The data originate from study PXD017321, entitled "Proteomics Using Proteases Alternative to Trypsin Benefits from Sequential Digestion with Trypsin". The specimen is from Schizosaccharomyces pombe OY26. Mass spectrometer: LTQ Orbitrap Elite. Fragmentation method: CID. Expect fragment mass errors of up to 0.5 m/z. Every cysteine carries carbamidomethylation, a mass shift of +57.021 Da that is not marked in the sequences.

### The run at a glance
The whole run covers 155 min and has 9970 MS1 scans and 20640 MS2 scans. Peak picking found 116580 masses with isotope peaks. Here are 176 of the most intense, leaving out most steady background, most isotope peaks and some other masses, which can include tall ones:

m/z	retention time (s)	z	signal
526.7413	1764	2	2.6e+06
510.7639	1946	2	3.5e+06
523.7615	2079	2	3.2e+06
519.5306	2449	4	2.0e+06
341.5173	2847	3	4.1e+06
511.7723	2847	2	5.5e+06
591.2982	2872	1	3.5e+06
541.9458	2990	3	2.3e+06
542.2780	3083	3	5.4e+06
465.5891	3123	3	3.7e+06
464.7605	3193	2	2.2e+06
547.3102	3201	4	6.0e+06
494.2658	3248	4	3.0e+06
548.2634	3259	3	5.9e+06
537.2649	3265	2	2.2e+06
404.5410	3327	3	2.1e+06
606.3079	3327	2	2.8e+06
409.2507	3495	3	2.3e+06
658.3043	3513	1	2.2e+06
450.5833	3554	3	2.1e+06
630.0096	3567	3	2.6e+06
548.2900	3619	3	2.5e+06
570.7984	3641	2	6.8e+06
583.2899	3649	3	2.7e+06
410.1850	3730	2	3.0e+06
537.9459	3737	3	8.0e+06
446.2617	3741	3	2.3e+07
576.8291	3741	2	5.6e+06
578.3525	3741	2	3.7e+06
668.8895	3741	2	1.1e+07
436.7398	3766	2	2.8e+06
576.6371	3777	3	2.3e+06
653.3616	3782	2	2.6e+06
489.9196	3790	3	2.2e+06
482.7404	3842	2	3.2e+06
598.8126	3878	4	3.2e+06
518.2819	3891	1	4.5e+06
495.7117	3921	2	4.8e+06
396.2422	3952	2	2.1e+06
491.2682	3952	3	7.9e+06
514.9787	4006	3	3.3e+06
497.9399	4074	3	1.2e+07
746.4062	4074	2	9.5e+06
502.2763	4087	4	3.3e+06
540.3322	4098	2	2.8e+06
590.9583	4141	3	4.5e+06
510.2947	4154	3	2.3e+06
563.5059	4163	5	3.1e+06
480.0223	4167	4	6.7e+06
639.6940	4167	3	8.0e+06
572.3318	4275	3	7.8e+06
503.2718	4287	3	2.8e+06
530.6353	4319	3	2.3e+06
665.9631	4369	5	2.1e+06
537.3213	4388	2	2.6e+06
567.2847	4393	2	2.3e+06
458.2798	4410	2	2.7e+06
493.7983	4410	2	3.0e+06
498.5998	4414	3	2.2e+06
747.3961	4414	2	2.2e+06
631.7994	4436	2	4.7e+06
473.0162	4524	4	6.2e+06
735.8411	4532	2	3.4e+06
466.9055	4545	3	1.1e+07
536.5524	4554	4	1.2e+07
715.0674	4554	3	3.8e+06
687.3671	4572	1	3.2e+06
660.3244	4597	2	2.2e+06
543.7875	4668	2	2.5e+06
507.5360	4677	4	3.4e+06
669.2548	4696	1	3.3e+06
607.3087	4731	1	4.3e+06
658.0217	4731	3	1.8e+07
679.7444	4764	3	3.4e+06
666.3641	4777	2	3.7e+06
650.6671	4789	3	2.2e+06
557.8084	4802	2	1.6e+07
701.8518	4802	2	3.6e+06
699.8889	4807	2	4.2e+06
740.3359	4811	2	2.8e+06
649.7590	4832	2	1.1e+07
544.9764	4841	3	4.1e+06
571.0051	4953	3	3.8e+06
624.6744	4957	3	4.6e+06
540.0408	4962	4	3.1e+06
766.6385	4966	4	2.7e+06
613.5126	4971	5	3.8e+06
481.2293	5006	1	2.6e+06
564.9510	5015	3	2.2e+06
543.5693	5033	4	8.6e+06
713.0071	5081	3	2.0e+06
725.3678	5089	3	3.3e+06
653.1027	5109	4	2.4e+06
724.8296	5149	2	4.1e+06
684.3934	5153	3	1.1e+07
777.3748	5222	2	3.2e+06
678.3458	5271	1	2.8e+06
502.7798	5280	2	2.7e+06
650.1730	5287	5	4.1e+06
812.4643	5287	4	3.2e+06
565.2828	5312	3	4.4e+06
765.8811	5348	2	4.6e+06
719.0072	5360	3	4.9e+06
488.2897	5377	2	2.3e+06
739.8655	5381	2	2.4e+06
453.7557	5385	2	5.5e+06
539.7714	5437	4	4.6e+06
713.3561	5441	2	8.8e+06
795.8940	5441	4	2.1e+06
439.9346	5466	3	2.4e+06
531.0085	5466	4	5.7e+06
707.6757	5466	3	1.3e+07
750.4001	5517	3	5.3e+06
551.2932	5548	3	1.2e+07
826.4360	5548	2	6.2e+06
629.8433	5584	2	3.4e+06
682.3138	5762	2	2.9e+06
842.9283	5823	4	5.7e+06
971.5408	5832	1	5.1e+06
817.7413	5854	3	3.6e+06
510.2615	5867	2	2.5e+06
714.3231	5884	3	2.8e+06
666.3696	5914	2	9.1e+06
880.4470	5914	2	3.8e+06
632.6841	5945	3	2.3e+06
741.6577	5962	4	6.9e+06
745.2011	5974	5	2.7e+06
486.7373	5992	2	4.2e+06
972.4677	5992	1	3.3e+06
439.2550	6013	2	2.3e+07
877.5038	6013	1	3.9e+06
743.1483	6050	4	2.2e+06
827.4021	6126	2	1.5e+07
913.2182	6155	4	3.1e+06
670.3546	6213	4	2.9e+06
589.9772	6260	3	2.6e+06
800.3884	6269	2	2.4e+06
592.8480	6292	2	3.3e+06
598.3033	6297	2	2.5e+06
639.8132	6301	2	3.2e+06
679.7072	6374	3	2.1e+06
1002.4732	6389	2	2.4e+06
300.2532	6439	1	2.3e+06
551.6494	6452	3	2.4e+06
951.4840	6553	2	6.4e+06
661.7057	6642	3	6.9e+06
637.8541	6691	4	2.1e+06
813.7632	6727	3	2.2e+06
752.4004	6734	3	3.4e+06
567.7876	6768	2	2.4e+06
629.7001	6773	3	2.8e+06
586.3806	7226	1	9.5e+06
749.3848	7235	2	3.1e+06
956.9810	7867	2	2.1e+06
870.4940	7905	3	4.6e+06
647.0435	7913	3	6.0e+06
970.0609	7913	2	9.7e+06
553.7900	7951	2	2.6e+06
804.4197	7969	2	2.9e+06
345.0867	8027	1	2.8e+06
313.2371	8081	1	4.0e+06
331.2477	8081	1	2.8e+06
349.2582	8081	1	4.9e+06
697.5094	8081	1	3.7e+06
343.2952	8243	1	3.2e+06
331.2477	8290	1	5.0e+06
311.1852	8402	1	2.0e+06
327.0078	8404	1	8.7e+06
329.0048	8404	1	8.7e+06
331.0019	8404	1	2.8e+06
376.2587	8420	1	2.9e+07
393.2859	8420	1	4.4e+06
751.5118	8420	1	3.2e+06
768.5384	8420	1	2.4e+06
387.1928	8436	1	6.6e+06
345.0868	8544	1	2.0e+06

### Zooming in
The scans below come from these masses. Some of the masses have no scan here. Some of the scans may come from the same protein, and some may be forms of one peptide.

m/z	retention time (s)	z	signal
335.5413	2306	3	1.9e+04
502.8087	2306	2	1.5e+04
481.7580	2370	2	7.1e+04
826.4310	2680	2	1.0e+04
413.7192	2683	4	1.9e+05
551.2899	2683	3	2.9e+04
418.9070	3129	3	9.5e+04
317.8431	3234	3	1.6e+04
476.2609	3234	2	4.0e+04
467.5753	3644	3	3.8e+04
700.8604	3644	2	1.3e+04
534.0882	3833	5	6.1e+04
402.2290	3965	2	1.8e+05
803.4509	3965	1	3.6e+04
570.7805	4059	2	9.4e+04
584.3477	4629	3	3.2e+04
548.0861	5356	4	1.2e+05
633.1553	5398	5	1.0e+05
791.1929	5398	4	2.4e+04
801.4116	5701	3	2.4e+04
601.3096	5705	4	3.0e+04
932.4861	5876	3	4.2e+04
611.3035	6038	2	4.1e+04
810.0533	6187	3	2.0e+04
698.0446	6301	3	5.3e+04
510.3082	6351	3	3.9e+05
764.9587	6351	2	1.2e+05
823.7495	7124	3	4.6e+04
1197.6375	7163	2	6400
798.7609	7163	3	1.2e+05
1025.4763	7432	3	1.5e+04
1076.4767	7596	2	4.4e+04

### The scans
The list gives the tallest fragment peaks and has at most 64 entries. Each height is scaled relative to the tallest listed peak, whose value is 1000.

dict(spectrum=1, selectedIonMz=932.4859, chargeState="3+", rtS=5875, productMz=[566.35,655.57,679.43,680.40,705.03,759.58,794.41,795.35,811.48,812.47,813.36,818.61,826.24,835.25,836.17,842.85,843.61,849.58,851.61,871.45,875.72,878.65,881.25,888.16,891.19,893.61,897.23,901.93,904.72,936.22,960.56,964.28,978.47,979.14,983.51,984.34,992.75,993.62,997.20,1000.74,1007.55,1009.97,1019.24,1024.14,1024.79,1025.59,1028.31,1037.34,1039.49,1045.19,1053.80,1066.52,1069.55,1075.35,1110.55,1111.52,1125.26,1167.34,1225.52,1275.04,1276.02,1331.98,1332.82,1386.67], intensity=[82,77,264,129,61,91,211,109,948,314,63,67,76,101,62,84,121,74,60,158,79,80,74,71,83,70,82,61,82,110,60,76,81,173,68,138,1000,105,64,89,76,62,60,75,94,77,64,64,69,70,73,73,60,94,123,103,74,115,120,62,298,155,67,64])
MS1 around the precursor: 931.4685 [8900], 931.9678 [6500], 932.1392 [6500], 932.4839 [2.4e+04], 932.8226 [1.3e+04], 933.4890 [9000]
Candidates:
  DAFKLAISNPDHVFEGLEPPKSGVIN via the M+1 peak - 0.90
Protein: Eukaryotic translation initiation factor 2 subunit alpha (tif211, P56286)
Annotation:
  679.43 y19+++
  705.03 b13++
  759.58 b7
  794.41 y8-NH3
  795.35 y8-NH3 iso1
  811.48 y8
  812.47 y8 iso1
  842.85 b15++
  871.45 b16++
  960.56 b9
  992.75 b18++
  1039.49 b10-H2O
  1053.80 y10
  1075.35 y20++
  1110.55 y11 or y21++
  1167.34 y22++
  1225.52 b23++
  1331.98 b25++
  1386.67 y13

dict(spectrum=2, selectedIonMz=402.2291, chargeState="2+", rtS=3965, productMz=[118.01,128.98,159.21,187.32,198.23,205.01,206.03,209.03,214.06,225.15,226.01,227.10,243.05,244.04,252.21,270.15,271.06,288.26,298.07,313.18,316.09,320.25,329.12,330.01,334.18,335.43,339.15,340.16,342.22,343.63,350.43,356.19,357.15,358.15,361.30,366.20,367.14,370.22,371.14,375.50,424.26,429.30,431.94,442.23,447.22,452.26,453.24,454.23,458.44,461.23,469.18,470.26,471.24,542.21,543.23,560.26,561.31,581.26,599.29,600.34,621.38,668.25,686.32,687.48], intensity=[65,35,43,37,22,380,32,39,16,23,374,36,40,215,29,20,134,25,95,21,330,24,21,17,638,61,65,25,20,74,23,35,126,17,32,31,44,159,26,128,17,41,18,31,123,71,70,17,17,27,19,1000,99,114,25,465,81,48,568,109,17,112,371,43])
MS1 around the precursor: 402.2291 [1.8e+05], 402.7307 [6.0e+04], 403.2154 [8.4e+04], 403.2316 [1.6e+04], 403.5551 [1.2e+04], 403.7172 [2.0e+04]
Candidates:
  DKLLESV - 0.99
Protein: ATP-dependent RNA helicase uap56 (uap56, O13792)
Annotation:
  118.01 y1
  205.01 y2
  226.01 b2-H2O
  244.04 b2
  316.09 y3-H2O
  329.12 a3
  334.18 y3
  339.15 b3-H2O
  357.15 b3
  358.15 b3 iso1
  442.23 a4
  447.22 y4
  452.26 b4-H2O
  470.26 b4
  471.24 b4 iso1
  542.21 y5-H2O
  543.23 y5-H2O iso1
  560.26 y5
  561.31 y5 iso1
  581.26 b5-H2O
  599.29 b5
  600.34 b5 iso1
  668.25 b6-H2O
  686.32 b6
  687.48 b6 iso1

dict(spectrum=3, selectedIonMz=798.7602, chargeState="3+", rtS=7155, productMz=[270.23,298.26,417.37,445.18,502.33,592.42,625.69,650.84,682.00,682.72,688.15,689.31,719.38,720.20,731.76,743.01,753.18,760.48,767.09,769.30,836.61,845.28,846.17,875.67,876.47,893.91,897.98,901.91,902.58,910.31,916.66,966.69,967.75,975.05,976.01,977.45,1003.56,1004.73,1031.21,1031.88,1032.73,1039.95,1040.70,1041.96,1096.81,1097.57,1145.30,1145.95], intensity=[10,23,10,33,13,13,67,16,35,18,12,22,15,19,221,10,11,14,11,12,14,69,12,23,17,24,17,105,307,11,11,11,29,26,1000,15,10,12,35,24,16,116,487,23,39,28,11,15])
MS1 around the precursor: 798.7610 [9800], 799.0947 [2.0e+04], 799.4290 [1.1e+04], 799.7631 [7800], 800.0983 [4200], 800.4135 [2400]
Candidates:
  DSLEFNQVVIFVKSVSRANEL - 0.99
Protein: ATP-dependent RNA helicase uap56 (uap56, O13792)
Annotation:
  298.26 b3-H2O
  445.18 b4
  625.69 y11++
  682.00 y12++
  731.76 y13++ or y19+++
  875.67 y8
  901.91 y16++
  975.05 b17++
  976.01 y17++
  1031.21 y18-H2O++
  1039.95 y18++
  1096.81 y19++

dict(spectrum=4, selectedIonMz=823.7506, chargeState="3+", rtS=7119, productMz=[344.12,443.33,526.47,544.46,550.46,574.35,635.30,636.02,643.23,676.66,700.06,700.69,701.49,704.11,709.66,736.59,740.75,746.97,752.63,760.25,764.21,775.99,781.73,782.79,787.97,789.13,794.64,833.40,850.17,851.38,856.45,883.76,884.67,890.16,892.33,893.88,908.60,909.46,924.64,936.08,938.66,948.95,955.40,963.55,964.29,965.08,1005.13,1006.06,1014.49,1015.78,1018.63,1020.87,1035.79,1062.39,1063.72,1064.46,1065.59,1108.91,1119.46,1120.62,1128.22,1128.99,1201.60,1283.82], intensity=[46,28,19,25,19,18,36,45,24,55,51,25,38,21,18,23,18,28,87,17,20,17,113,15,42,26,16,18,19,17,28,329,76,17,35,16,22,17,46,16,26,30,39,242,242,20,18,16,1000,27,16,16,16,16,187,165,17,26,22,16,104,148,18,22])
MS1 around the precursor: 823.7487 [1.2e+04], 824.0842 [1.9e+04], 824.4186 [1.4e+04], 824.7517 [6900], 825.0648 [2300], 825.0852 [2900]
Candidates:
  DVEVTCFGYEGINAIKAALKAAE - 0.90
Protein: Eukaryotic translation initiation factor 2 subunit alpha (tif211, P56286)
Annotation:
  344.12 b3
  443.33 b4
  544.46 b5
  635.30 y13++
  700.06 y14++
  752.63 y21+++
  781.73 y15++
  883.76 y17++
  963.55 y18++
  1014.49 y19++
  1063.72 y20++
  1128.22 y21++

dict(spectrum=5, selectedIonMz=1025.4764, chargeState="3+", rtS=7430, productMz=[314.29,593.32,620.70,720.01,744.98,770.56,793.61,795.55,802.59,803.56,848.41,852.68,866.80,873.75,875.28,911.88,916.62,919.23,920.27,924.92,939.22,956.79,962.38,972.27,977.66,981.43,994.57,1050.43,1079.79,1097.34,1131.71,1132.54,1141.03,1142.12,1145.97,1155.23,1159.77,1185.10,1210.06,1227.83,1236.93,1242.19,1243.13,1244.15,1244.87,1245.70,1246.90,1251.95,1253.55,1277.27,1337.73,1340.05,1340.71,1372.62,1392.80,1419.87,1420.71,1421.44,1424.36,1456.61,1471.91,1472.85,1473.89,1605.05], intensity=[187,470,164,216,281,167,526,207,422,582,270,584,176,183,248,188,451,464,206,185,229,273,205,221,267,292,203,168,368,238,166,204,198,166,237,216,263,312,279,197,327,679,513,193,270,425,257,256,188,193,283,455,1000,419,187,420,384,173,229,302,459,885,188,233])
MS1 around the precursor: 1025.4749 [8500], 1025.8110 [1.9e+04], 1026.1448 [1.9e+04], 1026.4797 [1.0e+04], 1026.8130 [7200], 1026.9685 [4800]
Candidates:
  DESAAIEAMNVLQVPYEKYNTDPVCAF - 0.90
Protein: Uncharacterized protein C777.12c (SPCC777.12c, O74551)
Annotation:
  593.32 y5
  802.59 y13++
  866.80 b16++
  1131.71 b11
  1244.87 y21++
  1340.05 b24++
  1372.62 b13 or y24++
  1419.87 b25++

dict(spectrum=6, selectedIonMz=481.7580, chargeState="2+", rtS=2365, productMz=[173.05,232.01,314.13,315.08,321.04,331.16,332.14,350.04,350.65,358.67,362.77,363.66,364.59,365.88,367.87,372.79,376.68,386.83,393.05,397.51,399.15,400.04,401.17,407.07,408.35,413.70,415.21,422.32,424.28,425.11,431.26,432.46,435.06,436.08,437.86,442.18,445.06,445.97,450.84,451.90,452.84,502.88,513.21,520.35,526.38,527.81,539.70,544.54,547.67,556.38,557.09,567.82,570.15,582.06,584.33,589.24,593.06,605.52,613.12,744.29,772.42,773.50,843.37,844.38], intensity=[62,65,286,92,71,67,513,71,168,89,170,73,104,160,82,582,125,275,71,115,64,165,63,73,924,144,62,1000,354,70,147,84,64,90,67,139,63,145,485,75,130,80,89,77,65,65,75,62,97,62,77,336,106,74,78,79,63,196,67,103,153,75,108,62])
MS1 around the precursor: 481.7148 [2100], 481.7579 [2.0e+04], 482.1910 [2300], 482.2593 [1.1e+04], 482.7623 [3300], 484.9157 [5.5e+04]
Candidates:
  DKRICVAT - 0.90
Protein: ATP-dependent RNA helicase uap56 (uap56, O13792)
Annotation:
  173.05 y2-H2O
  386.83 b6++
  400.04 b3
  401.17 b3 iso1
  422.32 b7++
  424.28 y7++
  513.21 b4
  772.42 b6
  773.50 b6 iso1
  843.37 b7
  844.38 b7 iso1

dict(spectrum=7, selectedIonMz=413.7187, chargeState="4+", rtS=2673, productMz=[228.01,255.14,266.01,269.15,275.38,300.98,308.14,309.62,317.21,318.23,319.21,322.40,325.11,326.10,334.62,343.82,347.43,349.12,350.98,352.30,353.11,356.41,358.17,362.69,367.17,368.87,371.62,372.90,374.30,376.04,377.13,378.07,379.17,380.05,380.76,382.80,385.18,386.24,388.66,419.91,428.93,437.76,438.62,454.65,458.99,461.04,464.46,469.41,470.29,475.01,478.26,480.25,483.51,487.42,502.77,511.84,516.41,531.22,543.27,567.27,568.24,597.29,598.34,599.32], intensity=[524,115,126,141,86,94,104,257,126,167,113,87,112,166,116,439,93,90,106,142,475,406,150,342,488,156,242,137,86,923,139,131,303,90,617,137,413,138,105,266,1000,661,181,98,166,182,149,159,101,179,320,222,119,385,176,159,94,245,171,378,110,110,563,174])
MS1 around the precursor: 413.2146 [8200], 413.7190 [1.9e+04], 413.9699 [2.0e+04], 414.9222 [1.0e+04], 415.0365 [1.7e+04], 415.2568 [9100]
Candidates:
  DKKGSYVGIHSTGFR - 0.99
Protein: ATP-dependent RNA helicase uap56 (uap56, O13792)
Annotation:
  362.69 b10+++
  379.17 y3
  380.05 y3 iso1
  437.76 y8++
  475.01 b9++
  480.25 y4
  487.42 y9++
  543.27 b10++
  567.27 y5
  568.24 y5 iso1

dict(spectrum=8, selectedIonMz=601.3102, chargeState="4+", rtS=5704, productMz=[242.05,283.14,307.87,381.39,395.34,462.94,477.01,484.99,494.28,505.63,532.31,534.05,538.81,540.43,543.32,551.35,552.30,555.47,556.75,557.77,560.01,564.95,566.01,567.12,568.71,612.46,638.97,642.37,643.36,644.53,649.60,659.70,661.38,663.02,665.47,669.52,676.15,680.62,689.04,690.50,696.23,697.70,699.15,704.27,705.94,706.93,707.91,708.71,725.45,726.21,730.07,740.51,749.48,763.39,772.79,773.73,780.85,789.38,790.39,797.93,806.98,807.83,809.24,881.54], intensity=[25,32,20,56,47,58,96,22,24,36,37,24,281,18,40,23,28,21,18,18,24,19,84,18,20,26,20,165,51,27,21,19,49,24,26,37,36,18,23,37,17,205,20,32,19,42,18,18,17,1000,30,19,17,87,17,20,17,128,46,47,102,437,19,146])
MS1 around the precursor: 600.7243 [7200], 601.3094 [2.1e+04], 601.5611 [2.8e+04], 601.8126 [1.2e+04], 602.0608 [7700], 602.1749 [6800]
Candidates:
  DVRTAVFYGGINIKQDMEAFK - 0.99
Protein: ATP-dependent RNA helicase uap56 (uap56, O13792)
Annotation:
  477.01 b8++
  494.28 y4
  538.81 y14+++
  543.32 b5
  612.46 y10++
  642.37 b6
  643.36 b6 iso1
  697.70 y12++
  726.21 y13++
  763.39 y20+++
  789.38 b7
  790.39 b7 iso1
  807.83 y14++

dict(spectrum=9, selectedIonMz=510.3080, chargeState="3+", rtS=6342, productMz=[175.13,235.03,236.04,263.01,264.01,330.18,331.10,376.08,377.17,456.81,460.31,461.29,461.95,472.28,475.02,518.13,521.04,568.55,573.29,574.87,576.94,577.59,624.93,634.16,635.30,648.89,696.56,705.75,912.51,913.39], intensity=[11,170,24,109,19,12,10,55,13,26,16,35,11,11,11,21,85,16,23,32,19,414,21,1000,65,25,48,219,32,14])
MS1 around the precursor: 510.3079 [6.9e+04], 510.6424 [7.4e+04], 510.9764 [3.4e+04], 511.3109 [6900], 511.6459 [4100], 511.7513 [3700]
Candidates:
  DFLLKPELLRAIT - 0.99
Protein: ATP-dependent RNA helicase uap56 (uap56, O13792)
Annotation:
  235.03 a2
  263.01 b2
  376.08 b3
  377.17 b3 iso1
  456.81 y8++
  461.29 a4
  521.04 y9++
  573.29 y5
  577.59 y10++
  624.93 y11-H2O++
  634.16 y11++
  648.89 b11++
  696.56 b12-H2O++
  705.75 b12++
  912.51 y8
  913.39 y8 iso1

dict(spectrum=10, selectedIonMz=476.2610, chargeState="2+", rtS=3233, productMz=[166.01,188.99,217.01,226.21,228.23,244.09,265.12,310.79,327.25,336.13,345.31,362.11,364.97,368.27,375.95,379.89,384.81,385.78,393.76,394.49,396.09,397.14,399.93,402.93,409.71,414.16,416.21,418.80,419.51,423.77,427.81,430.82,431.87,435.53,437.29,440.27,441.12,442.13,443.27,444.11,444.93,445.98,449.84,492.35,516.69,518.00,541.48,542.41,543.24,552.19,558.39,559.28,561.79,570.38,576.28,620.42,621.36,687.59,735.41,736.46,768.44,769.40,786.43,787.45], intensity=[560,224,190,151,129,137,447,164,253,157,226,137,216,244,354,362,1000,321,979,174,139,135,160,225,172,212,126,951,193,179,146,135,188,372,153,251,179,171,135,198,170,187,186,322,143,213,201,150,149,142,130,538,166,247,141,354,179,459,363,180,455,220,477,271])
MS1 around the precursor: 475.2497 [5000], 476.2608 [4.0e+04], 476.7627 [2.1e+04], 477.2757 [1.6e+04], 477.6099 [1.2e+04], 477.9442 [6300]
Candidates:
  DKTSGVVVF - 0.90
  DTDKVKVF - 0.05
The fragments do not clearly separate these candidates.
Protein: Cell division cycle protein cdt2 (cdt2, Q10990)
Annotation (first sequence):
  166.01 y1
  226.21 b2-H2O
  244.09 b2
  265.12 y2
  327.25 b3-H2O
  345.31 b3
  393.76 b8++
  414.16 b4-H2O
  418.80 y8++
  768.44 b8-H2O
  786.43 b8
  787.45 b8 iso1

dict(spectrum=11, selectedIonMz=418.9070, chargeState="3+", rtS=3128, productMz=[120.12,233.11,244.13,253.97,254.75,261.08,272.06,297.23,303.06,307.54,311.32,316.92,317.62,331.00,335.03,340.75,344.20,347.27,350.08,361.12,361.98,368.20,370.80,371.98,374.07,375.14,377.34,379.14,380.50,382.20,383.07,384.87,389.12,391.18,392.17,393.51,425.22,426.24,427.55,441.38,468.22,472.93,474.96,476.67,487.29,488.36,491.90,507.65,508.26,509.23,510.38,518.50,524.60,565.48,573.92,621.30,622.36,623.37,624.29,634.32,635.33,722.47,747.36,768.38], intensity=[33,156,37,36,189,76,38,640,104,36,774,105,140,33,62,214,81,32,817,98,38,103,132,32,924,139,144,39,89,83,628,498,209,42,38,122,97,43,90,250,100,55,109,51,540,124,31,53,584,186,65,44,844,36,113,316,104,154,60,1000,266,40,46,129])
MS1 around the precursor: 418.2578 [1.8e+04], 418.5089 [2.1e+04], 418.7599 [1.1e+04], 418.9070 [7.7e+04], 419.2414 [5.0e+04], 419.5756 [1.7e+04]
Candidates: none found

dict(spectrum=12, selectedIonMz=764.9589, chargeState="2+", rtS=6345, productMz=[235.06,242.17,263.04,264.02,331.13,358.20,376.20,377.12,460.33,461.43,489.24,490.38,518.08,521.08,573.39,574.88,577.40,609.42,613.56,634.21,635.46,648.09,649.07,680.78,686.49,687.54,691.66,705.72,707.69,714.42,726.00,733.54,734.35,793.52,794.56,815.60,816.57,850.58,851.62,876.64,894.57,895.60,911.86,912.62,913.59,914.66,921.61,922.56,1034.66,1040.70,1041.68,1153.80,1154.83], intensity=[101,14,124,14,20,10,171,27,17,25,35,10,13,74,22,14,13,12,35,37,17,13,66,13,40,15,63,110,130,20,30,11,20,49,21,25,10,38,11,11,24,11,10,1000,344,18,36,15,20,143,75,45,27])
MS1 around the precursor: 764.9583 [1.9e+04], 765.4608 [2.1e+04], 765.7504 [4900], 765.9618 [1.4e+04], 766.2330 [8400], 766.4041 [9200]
The same neutral mass as scan 9, at another charge and at about the same time. The peaks in common include scan 9's b2, b3, b11++, b12++, y5, y8 and y9++.
Candidates:
  DFLLKPELLRAIT - 0.99
Protein: ATP-dependent RNA helicase uap56 (uap56, O13792)
Annotation:
  235.06 a2
  263.04 b2
  376.20 b3
  377.12 b3 iso1
  460.33 y4
  461.43 a4
  489.24 b4
  490.38 b4 iso1
  521.08 y9++
  573.39 y5
  613.56 b10++
  649.07 b11++
  705.72 b12++
  707.69 y12++
  714.42 b6
  894.57 y8-H2O
  912.62 y8
  913.59 y8 iso1
  1040.70 y9
  1153.80 y10
  1154.83 y10 iso1

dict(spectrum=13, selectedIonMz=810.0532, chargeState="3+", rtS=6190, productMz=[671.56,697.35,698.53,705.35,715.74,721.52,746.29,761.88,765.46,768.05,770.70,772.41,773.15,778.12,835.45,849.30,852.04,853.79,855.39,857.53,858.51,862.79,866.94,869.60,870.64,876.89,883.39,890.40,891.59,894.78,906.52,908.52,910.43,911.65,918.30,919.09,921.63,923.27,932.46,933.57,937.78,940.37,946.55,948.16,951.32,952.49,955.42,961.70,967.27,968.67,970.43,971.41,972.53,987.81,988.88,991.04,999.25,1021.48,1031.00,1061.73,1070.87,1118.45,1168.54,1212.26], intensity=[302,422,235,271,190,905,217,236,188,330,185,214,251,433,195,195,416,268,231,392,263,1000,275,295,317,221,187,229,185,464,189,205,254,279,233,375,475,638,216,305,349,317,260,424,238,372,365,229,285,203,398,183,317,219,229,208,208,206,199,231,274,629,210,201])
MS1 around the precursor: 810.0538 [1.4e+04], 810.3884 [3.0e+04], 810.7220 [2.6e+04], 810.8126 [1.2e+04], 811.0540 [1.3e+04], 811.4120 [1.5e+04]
Candidates:
  DSGFEHPSEVQQVCIPQSILGT - 0.90
Protein: ATP-dependent RNA helicase uap56 (uap56, O13792)
Annotation:
  671.56 b12++
  857.53 b15++ or b8

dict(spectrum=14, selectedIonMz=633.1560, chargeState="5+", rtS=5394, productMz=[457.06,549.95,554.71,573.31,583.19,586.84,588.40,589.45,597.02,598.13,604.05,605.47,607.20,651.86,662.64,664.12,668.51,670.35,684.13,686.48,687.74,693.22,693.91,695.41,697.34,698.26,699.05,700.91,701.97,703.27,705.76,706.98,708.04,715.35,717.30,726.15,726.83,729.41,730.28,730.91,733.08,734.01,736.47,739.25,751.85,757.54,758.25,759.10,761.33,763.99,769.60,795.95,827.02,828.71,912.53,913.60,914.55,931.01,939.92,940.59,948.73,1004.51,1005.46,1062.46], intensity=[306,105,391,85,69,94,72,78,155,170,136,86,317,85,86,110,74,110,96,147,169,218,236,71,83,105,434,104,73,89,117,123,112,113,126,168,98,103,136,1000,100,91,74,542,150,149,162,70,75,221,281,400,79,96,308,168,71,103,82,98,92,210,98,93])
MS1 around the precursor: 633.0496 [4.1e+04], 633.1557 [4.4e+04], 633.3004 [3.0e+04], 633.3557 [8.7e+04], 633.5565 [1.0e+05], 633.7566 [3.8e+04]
Relative to scan 9, the neutral mass is about 1632.84 Da heavier. The peaks in common include scan 9's y5, y8 and y8++.
Candidates:
  DKKGSYVGIHSTGFRDFLLKPELLRAIT - 0.90
Protein: ATP-dependent RNA helicase uap56 (uap56, O13792)
Annotation:
  457.06 y8++
  573.31 y5
  586.84 b11++
  668.51 y6-H2O
  686.48 y6
  739.25 b14++
  761.33 b7-NH3
  795.95 y21+++
  912.53 y8
  913.60 y8 iso1
  948.73 b17++ or b9

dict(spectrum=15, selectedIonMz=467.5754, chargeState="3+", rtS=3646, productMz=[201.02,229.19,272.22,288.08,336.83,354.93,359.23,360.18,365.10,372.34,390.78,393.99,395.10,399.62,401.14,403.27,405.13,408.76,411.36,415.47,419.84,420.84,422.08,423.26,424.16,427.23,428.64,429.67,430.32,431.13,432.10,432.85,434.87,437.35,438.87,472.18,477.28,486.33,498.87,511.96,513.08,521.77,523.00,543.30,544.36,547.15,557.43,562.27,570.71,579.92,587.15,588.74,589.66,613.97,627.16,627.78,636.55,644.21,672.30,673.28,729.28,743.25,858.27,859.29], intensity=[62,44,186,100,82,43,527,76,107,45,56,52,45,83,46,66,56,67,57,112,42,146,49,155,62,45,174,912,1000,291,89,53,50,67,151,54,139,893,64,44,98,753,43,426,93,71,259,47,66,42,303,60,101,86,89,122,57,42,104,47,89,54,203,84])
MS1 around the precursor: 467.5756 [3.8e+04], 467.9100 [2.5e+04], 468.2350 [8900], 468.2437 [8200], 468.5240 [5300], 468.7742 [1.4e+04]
Candidates:
  DPRSSEGELAALR - 0.99
Protein: Translation initiation factor eIF2B subunit epsilon (tif225, P56287)
Annotation:
  272.22 b5++ or y5++
  288.08 y2
  336.83 y6++ or b6++
  359.23 y3
  360.18 y3 iso1
  365.10 b7++ or y7++
  420.84 b8-H2O++ or y8-H2O++
  429.67 y8++ or b8++
  430.32 y4
  431.13 y4 iso1
  477.28 b9-H2O++
  486.33 b9++
  521.77 b10++
  543.30 y5
  544.36 y5 iso1
  557.43 b11++
  613.97 b12++
  672.30 y6 or b6
  729.28 b7 or y7
  858.27 b8 or y8

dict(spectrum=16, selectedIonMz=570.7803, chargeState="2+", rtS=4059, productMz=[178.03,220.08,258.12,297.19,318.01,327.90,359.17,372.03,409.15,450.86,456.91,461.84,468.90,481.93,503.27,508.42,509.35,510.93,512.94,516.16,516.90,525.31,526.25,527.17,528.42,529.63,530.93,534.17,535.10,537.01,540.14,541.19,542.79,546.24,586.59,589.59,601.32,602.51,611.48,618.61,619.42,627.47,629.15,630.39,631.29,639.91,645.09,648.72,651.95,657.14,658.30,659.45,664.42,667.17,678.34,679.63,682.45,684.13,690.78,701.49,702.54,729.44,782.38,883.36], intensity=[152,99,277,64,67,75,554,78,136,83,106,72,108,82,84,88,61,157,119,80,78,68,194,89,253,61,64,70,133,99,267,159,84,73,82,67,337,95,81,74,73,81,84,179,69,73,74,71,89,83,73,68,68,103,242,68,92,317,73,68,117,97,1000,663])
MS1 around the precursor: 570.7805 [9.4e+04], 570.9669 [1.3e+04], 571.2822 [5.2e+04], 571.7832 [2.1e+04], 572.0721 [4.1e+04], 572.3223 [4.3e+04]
Candidates:
  DQPAQEITPAA - 0.90
Protein: ATP-dependent RNA helicase uap56 (uap56, O13792)
Annotation:
  258.12 y3
  359.17 y4
  540.14 b5
  601.32 y6
  602.51 y6 iso1
  729.44 y7
  782.38 b7
  883.36 b8

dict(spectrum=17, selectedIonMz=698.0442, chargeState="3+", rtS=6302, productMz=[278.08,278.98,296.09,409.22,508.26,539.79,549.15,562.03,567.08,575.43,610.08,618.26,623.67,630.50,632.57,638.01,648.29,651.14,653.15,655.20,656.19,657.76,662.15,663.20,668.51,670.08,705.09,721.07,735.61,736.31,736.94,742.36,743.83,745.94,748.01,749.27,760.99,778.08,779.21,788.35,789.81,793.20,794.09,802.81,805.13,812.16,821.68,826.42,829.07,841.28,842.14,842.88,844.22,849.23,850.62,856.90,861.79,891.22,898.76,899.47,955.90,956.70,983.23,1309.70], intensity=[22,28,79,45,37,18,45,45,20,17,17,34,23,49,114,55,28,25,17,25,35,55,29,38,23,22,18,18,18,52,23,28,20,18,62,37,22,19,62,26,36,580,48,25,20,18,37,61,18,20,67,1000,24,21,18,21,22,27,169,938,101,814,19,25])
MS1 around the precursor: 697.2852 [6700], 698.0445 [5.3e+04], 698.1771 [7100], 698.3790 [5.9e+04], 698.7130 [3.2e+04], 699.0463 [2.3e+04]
Candidates:
  DVFGRGIDIERVNIVINY - 0.90
Protein: ATP-dependent RNA helicase uap56 (uap56, O13792)
Annotation:
  278.08 y2-H2O
  296.09 y2
  409.22 y3
  508.26 y4
  632.57 b6
  736.31 b13++
  793.20 b14++
  842.88 b15++
  899.47 b16++
  955.90 b17++

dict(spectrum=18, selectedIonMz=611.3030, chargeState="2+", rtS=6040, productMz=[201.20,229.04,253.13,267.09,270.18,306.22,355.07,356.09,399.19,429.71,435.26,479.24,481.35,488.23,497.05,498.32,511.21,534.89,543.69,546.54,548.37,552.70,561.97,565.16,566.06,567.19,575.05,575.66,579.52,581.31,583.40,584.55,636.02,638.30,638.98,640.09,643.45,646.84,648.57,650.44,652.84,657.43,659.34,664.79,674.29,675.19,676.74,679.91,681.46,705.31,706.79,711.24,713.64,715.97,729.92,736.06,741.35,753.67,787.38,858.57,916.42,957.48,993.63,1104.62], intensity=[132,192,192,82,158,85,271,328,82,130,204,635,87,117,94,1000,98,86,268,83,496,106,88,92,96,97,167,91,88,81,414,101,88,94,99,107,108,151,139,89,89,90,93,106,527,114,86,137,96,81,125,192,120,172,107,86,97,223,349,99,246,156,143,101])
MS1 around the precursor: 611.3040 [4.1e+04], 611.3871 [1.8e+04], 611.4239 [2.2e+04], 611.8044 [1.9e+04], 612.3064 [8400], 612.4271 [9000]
Candidates:
  DLPANYIESTV - 0.99
Protein: 2-hydroxyacyl-CoA lyase (hac1, Q9Y7M1)
Annotation:
  201.20 a2 or y2-H2O
  229.04 b2
  306.22 y3
  435.26 y4
  511.21 b5
  548.37 y5
  674.29 b6
  675.19 b6 iso1
  711.24 y6
  787.38 b7
  916.42 b8
  993.63 y9
  1104.62 b10

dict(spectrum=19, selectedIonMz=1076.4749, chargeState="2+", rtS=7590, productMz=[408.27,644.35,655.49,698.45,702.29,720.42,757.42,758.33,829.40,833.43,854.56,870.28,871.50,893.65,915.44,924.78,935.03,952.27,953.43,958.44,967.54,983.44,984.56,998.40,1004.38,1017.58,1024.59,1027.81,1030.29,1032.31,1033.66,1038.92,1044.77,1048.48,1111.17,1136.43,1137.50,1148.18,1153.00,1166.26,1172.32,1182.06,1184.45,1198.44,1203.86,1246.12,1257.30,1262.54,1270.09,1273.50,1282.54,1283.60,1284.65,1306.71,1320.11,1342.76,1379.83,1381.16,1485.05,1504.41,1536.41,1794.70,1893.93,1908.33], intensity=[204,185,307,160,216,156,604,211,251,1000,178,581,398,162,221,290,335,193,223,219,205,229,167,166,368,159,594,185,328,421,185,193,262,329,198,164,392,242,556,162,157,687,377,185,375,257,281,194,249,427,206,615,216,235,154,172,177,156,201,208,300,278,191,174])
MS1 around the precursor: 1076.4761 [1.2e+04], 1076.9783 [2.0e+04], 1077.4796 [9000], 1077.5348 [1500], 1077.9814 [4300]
Candidates:
  [Acetyl]-ASAQEDLIDYEEEEELVQ - 0.60
Protein: ATP-dependent RNA helicase uap56 (uap56, O13792), if the peptide is right
Annotation:
  644.35 b6
  757.42 b7
  758.33 b7 iso1
  870.28 b8
  1004.38 y8
  1282.54 y10

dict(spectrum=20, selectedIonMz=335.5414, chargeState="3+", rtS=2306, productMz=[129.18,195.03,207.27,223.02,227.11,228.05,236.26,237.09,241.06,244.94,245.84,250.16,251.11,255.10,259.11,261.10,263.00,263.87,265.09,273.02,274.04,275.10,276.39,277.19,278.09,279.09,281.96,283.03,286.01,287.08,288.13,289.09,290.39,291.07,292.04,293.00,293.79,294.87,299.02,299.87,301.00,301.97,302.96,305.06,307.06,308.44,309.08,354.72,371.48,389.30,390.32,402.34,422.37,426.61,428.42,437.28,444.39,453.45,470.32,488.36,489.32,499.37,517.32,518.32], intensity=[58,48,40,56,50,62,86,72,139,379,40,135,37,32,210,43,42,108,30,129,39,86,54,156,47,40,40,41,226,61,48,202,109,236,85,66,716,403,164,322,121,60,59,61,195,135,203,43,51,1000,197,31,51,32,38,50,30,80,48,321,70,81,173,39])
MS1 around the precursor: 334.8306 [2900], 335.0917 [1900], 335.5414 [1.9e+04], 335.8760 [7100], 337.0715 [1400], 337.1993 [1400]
Candidates:
  VKSTTVTRL - 0.99
Protein: Protein transport protein sec22 (sec22, Q9Y7L0)
Annotation:
  244.94 y4++
  259.11 b5++
  299.87 b6-H2O++
  309.08 b6++
  389.30 y3
  390.32 y3 iso1
  488.36 y4
  489.32 y4 iso1
  517.32 b5
  518.32 b5 iso1

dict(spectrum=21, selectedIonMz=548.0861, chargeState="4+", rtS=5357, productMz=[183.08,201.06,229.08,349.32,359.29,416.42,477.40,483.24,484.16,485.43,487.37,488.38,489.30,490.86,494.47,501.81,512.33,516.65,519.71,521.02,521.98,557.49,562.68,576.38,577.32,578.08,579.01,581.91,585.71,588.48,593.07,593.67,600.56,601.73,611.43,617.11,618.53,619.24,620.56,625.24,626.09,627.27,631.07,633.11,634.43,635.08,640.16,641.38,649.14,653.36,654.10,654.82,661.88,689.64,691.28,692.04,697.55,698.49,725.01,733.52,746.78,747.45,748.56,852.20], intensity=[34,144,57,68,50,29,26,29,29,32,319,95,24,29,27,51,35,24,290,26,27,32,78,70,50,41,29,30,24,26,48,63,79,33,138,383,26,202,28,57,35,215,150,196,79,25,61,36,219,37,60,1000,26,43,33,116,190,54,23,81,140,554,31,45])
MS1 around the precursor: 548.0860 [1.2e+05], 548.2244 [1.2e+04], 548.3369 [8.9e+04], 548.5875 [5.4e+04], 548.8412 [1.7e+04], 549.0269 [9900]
Candidates:
  DLLAQISRRLTPQPIKIRA - 0.98
Protein: Eukaryotic translation initiation factor 2 subunit alpha (tif211, P56286)
Annotation:
  201.06 a2
  359.29 y3
  487.37 y4
  488.38 y4 iso1
  600.56 y5
  601.73 y5 iso1
  617.11 y16+++
  654.82 y17+++
  697.55 y6
  698.49 y6 iso1
  746.78 b13++

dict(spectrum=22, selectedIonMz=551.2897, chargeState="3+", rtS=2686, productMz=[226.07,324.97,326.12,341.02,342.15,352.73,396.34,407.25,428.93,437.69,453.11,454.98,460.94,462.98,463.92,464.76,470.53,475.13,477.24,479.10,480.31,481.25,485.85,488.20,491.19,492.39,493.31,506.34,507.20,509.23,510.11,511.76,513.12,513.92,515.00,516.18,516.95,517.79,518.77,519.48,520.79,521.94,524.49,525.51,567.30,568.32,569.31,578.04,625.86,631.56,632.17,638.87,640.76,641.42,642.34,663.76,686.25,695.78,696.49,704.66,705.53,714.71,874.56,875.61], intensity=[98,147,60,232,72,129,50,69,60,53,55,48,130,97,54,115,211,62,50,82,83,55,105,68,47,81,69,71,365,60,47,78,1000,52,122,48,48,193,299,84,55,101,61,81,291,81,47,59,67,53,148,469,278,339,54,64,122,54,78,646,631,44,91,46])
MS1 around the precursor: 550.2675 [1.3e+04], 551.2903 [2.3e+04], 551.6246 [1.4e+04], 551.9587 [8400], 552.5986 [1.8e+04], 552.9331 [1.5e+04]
Candidates:
  DKKGSYVGIHSTGFR - 0.99
Protein: ATP-dependent RNA helicase uap56 (uap56, O13792)
Annotation:
  352.73 y6++
  470.53 y13+++
  480.31 y4
  513.12 y14+++
  567.30 y5
  568.32 y5 iso1
  640.76 y12++
  704.66 y6 or y13++
  874.56 y8
  875.61 y8 iso1

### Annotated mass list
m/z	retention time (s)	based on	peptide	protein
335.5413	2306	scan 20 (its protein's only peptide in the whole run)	VKSTTVTRL	sec22 (rests on one peptide)
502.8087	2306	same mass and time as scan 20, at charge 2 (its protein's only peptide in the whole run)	VKSTTVTRL	sec22 (rests on one peptide)
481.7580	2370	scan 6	DKRICVAT	uap56
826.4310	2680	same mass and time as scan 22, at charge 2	DKKGSYVGIHSTGFR	uap56
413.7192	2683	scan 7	DKKGSYVGIHSTGFR	uap56
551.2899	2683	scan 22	DKKGSYVGIHSTGFR	uap56
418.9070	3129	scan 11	not assigned	-
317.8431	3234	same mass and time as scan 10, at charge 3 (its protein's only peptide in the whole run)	DKTSGVVVF	cdt2 (rests on one peptide)
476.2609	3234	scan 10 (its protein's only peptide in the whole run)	DKTSGVVVF	cdt2 (rests on one peptide)
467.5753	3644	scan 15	DPRSSEGELAALR	tif225
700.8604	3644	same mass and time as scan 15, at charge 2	DPRSSEGELAALR	tif225
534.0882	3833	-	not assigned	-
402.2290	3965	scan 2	DKLLESV	uap56
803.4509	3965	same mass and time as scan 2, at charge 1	DKLLESV	uap56
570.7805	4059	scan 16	DQPAQEITPAA	uap56
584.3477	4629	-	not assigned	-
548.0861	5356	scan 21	DLLAQISRRLTPQPIKIRA	tif211
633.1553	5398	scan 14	DKKGSYVGIHSTGFRDFLLKPELLRAIT	uap56
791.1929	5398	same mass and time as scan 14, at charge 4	DKKGSYVGIHSTGFRDFLLKPELLRAIT	uap56
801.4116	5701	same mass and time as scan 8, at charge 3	DVRTAVFYGGINIKQDMEAFK	uap56
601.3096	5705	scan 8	DVRTAVFYGGINIKQDMEAFK	uap56
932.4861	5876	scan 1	DAFKLAISNPDHVFEGLEPPKSGVIN via the M+1 peak	tif211
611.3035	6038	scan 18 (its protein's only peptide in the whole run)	DLPANYIESTV	hac1 (rests on one peptide)
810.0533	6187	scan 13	DSGFEHPSEVQQVCIPQSILGT	uap56
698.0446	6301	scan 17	DVFGRGIDIERVNIVINY	uap56
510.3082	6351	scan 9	DFLLKPELLRAIT	uap56
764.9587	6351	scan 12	DFLLKPELLRAIT	uap56
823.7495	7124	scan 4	DVEVTCFGYEGINAIKAALKAAE	tif211
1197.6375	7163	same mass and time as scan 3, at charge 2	DSLEFNQVVIFVKSVSRANEL	uap56
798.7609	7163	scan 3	DSLEFNQVVIFVKSVSRANEL	uap56
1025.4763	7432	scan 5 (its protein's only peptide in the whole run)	DESAAIEAMNVLQVPYEKYNTDPVCAF	SPCC777.12c (rests on one peptide)
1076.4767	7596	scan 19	[Acetyl]-ASAQEDLIDYEEEEELVQ (uncertain)	uap56, if the peptide is right

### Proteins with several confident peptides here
- Scans 1, 4 and 21: 3 peptides of Eukaryotic translation initiation factor 2 subunit alpha (tif211, P56286). These scans cover residues 143-210 of its 306 residues.
- Scans 2, 3, 6, 7, 8, 9, 12, 13, 14, 16, 17 and 22: 10 peptides of ATP-dependent RNA helicase uap56 (uap56, O13792). These scans cover residues 20-30, 40-89, 148-168, 207-213, 291-311 and 345-370 of its 434 residues. Scan 19 may belong here too.